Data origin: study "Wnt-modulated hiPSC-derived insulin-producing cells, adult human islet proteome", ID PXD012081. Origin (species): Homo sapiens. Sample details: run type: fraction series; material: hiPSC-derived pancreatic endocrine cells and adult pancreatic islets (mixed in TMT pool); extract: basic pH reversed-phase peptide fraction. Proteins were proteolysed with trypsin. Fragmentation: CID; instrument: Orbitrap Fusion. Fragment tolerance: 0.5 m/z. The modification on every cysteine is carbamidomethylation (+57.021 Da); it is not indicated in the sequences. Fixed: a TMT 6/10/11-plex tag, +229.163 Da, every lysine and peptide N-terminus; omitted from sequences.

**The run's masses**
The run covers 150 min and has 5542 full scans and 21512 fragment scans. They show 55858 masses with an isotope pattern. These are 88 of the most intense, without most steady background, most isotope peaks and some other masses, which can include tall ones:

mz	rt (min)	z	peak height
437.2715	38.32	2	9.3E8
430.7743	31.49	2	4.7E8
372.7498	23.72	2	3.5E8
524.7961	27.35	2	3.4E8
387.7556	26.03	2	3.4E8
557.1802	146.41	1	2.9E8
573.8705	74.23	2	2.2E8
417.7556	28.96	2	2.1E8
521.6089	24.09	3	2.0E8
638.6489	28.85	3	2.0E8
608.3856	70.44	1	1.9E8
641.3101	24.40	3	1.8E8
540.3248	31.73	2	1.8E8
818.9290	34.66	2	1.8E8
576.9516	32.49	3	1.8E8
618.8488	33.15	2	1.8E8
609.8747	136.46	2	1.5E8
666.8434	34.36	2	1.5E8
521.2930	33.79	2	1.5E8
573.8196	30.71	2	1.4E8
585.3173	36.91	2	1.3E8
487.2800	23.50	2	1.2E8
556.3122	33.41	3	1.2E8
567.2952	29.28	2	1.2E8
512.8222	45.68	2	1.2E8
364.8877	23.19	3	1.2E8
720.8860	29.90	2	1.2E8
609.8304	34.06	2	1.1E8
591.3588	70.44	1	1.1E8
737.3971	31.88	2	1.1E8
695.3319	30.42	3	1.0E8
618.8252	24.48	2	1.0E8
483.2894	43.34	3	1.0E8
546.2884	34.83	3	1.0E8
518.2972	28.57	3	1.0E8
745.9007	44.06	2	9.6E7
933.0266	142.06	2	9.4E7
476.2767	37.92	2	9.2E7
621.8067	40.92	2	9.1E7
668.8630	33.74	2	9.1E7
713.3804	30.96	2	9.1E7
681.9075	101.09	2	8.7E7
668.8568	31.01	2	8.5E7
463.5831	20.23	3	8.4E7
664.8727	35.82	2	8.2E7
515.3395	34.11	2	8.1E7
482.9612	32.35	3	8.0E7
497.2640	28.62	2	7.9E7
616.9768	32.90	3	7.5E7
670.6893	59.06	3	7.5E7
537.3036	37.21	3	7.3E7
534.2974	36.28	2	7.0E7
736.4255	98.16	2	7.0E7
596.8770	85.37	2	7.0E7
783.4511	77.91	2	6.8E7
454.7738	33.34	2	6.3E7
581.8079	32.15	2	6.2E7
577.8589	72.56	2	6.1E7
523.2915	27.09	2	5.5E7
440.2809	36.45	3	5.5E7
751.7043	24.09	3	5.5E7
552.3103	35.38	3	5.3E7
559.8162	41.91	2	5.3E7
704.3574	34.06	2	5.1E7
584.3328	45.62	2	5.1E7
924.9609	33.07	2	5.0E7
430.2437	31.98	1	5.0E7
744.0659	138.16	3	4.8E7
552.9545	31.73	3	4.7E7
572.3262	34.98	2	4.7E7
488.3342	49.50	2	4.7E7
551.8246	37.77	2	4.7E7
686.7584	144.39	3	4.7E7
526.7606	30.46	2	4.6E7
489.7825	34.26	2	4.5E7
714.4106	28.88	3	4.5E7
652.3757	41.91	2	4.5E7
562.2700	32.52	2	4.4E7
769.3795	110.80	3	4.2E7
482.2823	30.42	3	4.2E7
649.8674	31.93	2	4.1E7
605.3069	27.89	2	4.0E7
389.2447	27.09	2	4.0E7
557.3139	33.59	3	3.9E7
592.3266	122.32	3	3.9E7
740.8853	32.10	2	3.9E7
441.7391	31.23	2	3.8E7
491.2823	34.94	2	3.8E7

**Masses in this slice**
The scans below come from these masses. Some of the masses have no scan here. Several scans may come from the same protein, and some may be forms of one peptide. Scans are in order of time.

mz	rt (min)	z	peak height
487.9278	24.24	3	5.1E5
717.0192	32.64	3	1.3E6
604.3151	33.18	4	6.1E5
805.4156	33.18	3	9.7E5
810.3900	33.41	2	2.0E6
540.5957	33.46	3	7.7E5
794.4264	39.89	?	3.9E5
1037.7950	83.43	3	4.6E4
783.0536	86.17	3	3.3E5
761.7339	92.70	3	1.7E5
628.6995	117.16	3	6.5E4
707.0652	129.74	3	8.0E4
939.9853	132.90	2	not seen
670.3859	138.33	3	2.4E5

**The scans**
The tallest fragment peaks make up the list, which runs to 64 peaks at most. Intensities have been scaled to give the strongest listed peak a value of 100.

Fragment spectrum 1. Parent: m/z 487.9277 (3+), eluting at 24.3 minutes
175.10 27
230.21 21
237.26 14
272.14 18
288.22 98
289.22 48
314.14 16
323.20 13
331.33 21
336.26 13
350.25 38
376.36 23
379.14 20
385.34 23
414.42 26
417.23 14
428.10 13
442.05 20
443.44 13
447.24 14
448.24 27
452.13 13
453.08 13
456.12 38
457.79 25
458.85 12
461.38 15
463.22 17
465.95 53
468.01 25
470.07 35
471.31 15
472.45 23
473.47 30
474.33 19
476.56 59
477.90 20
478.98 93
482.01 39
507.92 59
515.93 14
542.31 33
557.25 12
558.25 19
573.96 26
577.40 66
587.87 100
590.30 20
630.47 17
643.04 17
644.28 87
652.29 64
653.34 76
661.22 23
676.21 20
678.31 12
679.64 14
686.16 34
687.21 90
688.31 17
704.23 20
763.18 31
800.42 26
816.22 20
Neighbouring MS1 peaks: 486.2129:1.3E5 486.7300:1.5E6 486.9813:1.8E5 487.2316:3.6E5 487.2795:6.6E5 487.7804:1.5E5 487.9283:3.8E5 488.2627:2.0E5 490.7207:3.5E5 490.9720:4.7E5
Peak annotations:
  175.10 y1
  288.22 y2
  448.24 y3
  577.40 y4
  676.21 y5
  473.47 b2
  237.26 b2 2+
  350.25 b4 2+
  443.44 b6 2+
  507.92 b7 2+
  587.87 b8 2+
  644.28 b9 2+
  542.31 a3
  482.01 p-H2O 3+
Best hit: SRPESVECIR, firm
Source protein: Extracellular calcium-sensing receptor (CASR, P41180)

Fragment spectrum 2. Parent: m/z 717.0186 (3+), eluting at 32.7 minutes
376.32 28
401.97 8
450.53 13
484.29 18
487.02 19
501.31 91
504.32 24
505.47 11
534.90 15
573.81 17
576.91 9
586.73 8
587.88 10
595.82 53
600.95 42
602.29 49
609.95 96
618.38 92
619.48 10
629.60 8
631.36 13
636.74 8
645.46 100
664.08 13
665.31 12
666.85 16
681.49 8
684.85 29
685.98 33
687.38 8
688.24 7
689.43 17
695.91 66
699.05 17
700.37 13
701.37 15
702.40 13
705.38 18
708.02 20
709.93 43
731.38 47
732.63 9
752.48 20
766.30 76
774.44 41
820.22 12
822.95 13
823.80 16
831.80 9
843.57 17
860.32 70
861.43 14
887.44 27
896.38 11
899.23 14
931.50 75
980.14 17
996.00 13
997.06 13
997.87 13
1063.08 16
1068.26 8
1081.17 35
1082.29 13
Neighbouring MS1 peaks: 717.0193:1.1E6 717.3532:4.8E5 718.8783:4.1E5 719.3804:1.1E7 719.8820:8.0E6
Peak annotations:
  376.32 y1
  504.32 y2
  618.38 y3
  731.38 y4
  860.32 y5
  931.50 y6
  534.90 y7 2+
  774.44 y11 2+
  831.80 y12 2+
  896.38 y13 2+
  602.29 b3
  689.43 b4
  609.95 b8 2+
  645.46 b9 2+
  709.93 b10 2+
  766.30 b11 2+
  600.95 b8-H2O 2+
  887.44 b13 2+ or y13-H2O 2+
  505.47 y2 isotope
  619.48 y3 isotope
  861.43 y5 isotope
Best hit: QEDSMCTHAEINQK, firm
Source protein: Constitutive coactivator of peroxisome proliferator-activated receptor gamma (FAM120B, Q96EK7)

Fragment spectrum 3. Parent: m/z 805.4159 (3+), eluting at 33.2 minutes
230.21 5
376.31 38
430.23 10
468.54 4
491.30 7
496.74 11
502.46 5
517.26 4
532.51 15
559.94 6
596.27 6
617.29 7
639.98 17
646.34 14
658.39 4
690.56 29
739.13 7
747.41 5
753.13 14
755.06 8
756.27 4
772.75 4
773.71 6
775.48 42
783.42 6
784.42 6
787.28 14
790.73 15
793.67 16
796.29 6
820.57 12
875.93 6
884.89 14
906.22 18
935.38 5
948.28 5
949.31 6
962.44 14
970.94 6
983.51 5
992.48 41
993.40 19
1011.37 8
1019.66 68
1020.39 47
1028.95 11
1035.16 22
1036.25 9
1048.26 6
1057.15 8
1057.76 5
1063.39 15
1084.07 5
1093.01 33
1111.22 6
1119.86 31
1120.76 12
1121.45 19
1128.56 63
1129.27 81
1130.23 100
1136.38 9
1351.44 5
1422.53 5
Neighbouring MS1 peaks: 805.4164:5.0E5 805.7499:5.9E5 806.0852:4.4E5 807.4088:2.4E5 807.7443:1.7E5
Peak annotations:
  376.31 y1
  491.30 y2
  935.38 y4
  992.48 y5
  496.74 y5 2+
  1063.39 y6
  532.51 y6 2+
  596.27 y7 2+
  639.98 y8 2+
  690.56 y9 2+
  755.06 y10 2+
  820.57 y11 2+
  884.89 y12 2+
  949.31 y13 2+
  1057.76 y15 2+
  430.23 b2
  517.26 b3
  646.34 b4
  906.22 b6
  1035.16 b7
  1136.38 b8
  1351.44 b10
  1422.53 b11
  962.44 b14 2+
  1019.66 b15 2+
  875.93 y12-H2O 2+
  993.40 y5 isotope
  1036.25 b7 isotope
Best hit: AESEEMETSQAGSKDK, firm
Source protein: Heat shock 70 kDa protein 4 (HSPA4, P34932)

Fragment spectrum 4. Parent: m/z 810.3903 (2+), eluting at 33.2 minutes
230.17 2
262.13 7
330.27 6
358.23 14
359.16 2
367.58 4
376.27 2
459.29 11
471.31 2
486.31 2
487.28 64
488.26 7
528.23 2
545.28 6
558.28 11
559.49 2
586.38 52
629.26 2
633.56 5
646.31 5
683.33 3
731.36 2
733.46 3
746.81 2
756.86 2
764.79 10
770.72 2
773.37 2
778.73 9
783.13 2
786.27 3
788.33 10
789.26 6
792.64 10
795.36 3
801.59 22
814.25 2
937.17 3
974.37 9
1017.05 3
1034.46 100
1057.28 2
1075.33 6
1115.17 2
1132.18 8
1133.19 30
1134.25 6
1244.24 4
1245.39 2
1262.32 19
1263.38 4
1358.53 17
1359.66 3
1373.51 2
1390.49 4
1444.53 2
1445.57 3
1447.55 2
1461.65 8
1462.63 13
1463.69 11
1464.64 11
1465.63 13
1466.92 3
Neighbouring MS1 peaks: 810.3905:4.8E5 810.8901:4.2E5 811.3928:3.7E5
Peak annotations:
  262.13 y2
  545.28 y5
  646.31 y6
  937.17 y8
  1034.46 y9
  1133.19 y10
  1262.32 y11
  358.23 b1
  487.28 b2
  586.38 b3
  683.33 b4
  814.25 b5
  974.37 b6
  1075.33 b7
  1358.53 b10
  1445.57 b11
  528.23 y5-NH3
  788.33 y7-H2O
  330.27 a1
  459.29 a2
  558.28 a3
  786.27 a5
  801.59 p-H2O 2+
  359.16 b1 isotope
  1134.25 y10 isotope
  1263.38 y11 isotope
  1359.66 b10 isotope
Best hit: QEVPMCTGPESR, firm
Source protein: Constitutive coactivator of peroxisome proliferator-activated receptor gamma (FAM120B, Q96EK7)

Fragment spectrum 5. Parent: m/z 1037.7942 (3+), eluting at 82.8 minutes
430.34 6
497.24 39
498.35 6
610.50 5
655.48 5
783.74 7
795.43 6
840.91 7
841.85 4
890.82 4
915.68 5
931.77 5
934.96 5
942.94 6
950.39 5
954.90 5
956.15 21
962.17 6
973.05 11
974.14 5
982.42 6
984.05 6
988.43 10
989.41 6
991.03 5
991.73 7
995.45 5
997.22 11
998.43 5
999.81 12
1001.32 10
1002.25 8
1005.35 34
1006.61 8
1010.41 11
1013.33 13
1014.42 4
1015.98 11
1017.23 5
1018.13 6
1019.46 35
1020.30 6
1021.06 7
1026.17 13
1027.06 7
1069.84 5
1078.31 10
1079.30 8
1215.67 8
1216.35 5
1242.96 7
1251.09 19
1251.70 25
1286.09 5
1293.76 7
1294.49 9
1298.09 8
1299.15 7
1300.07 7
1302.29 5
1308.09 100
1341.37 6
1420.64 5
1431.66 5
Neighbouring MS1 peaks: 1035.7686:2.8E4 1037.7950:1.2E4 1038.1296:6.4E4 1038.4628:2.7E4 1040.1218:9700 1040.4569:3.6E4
Peak annotations:
  497.24 y5
  1026.17 y10
  783.74 y15 2+
  954.90 y18 2+
  1078.31 y20 2+
  1341.37 y25 2+
  956.15 b7
  1302.29 b10
  1251.70 b21 2+
  1308.09 b22 2+
  498.35 y5 isotope
  1027.06 y10 isotope
Best hit: EAPGAWDCSVENGGCEHACNAIPGAPR, firm
Source protein: Thrombomodulin (THBD, P07204)

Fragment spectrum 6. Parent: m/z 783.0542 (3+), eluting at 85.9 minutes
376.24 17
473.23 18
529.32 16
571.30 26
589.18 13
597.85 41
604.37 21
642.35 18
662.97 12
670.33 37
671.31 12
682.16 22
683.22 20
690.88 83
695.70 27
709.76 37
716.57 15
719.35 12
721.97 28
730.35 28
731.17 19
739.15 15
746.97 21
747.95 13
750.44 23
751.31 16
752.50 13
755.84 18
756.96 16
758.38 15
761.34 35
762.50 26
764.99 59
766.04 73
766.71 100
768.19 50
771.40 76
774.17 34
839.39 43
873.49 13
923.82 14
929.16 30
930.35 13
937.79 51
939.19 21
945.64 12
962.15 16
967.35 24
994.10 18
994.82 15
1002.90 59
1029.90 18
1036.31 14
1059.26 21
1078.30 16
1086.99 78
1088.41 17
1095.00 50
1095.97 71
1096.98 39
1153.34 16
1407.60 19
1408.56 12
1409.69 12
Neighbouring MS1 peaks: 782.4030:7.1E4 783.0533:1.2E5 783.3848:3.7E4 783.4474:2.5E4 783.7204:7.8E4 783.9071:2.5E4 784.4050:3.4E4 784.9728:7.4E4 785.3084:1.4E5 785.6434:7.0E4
Peak annotations: no assignments
Best hit: unknown

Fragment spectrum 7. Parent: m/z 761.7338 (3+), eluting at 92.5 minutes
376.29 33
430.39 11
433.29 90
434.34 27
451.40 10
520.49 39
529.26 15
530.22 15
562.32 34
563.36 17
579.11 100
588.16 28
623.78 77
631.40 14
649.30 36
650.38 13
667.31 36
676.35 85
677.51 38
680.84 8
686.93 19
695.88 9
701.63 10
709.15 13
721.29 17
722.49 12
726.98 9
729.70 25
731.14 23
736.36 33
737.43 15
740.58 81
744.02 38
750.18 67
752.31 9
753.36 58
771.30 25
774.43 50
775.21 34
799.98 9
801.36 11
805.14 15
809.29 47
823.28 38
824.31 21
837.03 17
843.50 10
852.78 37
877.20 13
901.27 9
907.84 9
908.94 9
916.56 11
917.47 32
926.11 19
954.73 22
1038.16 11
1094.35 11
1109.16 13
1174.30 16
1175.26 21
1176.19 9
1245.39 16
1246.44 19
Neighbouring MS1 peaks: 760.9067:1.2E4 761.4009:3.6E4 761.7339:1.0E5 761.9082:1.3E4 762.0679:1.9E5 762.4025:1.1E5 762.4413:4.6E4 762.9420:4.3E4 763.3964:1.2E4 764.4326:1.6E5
Peak annotations:
  376.29 y1
  433.29 y2
  562.32 y3
  649.30 y4
  736.36 y5
  823.28 y6
  676.35 b4
  623.78 b10 2+
  667.31 b11 2+
  731.14 b12 2+
  774.43 b13 2+
  954.73 b17 2+
  434.34 y2 isotope
  650.38 y4 isotope
  677.51 b4 isotope
  737.43 y5 isotope
  824.31 y6 isotope
Best hit: ADFLPQSSVASQSSSEGK, firm
Source protein: E3 ubiquitin-protein ligase Praja-1 (PJA1, Q8NG27)

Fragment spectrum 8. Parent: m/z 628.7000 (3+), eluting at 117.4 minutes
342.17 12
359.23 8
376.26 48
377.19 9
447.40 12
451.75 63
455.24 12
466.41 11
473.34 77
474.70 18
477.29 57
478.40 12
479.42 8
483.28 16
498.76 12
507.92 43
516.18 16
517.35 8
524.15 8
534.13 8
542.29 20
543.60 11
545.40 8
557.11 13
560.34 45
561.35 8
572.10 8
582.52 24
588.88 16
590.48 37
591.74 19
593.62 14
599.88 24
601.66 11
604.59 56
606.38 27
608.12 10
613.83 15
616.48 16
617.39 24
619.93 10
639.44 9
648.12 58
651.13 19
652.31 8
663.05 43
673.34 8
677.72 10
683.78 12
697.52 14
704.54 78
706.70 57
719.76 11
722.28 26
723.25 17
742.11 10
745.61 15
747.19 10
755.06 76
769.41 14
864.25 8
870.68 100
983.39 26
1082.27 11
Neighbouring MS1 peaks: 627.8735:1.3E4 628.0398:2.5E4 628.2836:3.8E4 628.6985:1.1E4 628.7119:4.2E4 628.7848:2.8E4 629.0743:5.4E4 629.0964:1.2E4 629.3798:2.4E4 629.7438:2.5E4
Peak annotations:
  376.26 y1
  473.34 y2
  560.34 y3
  673.34 y4
  507.92 y7 2+
  572.10 y8 2+
  870.68 b6
  606.38 b9 2+
  663.05 b10 2+
  706.70 b11 2+
  755.06 b12 2+
  359.23 y1-NH3
  455.24 y2-H2O
  483.28 b3-H2O
  697.52 b11-H2O 2+
  542.29 y3-H2O or b8 2+
  377.19 y1 isotope
  561.35 y3 isotope
Best hit: TLGQLQPDELSPK, firm
Source protein: Receptor-type tyrosine-protein phosphatase N2 (PTPRN2, Q92932)

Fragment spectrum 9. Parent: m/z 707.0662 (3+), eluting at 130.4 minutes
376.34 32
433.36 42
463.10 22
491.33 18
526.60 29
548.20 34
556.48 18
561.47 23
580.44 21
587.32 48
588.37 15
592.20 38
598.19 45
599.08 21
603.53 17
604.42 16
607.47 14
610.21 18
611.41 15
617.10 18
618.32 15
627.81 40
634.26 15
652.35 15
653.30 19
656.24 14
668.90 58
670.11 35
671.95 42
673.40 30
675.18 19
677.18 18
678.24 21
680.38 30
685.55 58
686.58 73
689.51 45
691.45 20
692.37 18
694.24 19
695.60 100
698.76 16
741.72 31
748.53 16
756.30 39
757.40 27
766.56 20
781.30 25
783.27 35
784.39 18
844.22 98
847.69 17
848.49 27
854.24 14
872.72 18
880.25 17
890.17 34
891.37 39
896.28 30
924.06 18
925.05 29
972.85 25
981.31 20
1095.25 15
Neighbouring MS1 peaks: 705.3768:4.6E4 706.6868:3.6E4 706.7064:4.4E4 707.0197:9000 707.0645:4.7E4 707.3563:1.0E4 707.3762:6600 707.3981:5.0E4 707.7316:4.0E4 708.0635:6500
Peak annotations:
  652.35 y5
  781.30 y6
  880.25 y7
  548.20 y9 2+
  668.90 y11 2+
  587.32 b3
  783.27 b5
  896.28 b6
  556.48 b8 2+
  972.85 b15 2+
  634.26 y5-H2O
  588.37 b3 isotope
  784.39 b5 isotope
Best hit: QTQPVLQSQVENLLHR, good
Source protein: Germinal-center associated nuclear protein (MCM3AP, O60318)

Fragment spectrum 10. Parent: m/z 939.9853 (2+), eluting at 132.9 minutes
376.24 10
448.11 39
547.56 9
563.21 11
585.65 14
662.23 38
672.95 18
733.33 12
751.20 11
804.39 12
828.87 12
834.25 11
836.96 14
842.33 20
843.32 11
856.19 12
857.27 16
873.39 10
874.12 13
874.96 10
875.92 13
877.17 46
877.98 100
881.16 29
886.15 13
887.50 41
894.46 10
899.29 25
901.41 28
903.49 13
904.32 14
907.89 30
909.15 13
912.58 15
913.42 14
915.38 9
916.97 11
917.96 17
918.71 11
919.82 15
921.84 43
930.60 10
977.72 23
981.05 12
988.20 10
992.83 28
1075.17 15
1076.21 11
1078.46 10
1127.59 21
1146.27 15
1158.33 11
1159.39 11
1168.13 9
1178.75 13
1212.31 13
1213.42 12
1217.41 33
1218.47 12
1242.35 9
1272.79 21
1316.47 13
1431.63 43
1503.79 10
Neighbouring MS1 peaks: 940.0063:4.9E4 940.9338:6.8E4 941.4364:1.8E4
Peak annotations:
  448.11 y3
  563.21 y4
  804.39 y7
  1217.41 y11
  662.23 b4
  834.25 b6
  1316.47 b11
  1431.63 b12
  733.33 y6 or b5
  1146.27 y10 or b9
  1218.47 y11 isotope
Best hit: SVMDATQIAGLN[Deamidated]CLR, firm
Source protein: Heat shock 70 kDa protein 4 (HSPA4, P34932)

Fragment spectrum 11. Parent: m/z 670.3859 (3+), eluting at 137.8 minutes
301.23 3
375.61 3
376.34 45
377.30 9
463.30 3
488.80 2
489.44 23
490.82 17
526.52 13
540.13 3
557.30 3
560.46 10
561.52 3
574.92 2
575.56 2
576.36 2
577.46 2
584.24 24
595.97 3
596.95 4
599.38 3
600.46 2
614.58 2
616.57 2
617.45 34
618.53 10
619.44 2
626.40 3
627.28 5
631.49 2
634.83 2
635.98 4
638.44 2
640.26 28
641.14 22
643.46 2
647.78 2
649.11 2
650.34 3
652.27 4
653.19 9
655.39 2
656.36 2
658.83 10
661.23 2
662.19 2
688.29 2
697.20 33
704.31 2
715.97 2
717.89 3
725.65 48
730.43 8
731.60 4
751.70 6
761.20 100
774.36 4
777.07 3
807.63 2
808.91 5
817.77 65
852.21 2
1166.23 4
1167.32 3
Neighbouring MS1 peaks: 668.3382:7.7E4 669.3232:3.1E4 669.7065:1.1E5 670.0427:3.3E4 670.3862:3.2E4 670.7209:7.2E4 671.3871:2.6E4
Peak annotations:
  376.34 y1
  489.44 y2
  560.46 y3
  617.45 y4
  730.43 y5
  643.46 y10 2+
  301.23 b1
  627.28 b4
  490.82 b7 2+
  526.52 b8 2+
  584.24 b9 2+
  640.26 b10 2+
  697.20 b11 2+
  725.65 b12 2+
  761.20 b13 2+
  817.77 b14 2+
  574.92 b9-H2O 2+
  377.30 y1 isotope
  561.52 y3 isotope
  618.53 y4 isotope
  731.60 y5 isotope
Best hit: APNDPQQADILGALK, firm
Source protein: Protein O-mannosyl-transferase TMEM260 (TMEM260, Q9NX78)

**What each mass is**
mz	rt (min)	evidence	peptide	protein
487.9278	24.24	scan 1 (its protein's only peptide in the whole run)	SRPESVECIR	CASR (rests on one peptide)
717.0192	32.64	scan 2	QEDSMCTHAEINQK	FAM120B
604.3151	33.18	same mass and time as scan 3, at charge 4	AESEEMETSQAGSKDK	HSPA4
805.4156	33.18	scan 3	AESEEMETSQAGSKDK	HSPA4
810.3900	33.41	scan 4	QEVPMCTGPESR	FAM120B
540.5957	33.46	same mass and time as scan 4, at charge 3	QEVPMCTGPESR	FAM120B
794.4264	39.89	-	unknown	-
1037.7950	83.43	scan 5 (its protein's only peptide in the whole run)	EAPGAWDCSVENGGCEHACNAIPGAPR	THBD (rests on one peptide)
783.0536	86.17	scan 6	unknown	-
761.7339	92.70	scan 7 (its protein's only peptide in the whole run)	ADFLPQSSVASQSSSEGK	PJA1 (rests on one peptide)
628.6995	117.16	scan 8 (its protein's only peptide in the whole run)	TLGQLQPDELSPK	PTPRN2 (rests on one peptide)
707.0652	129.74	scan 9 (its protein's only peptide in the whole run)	QTQPVLQSQVENLLHR	MCM3AP (rests on one peptide)
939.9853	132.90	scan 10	SVMDATQIAGLN[Deamidated]CLR	HSPA4
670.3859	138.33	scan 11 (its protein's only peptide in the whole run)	APNDPQQADILGALK	TMEM260 (rests on one peptide)

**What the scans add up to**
- Scans 2 and 4: 2 peptides of Constitutive coactivator of peroxisome proliferator-activated receptor gamma (FAM120B, Q96EK7). These scans cover residues 351-362 and 518-531 of its 910 residues.
- Scans 3 and 10: 2 peptides of Heat shock 70 kDa protein 4 (HSPA4, P34932). These scans cover residues 155-169 and 544-559 of its 840 residues.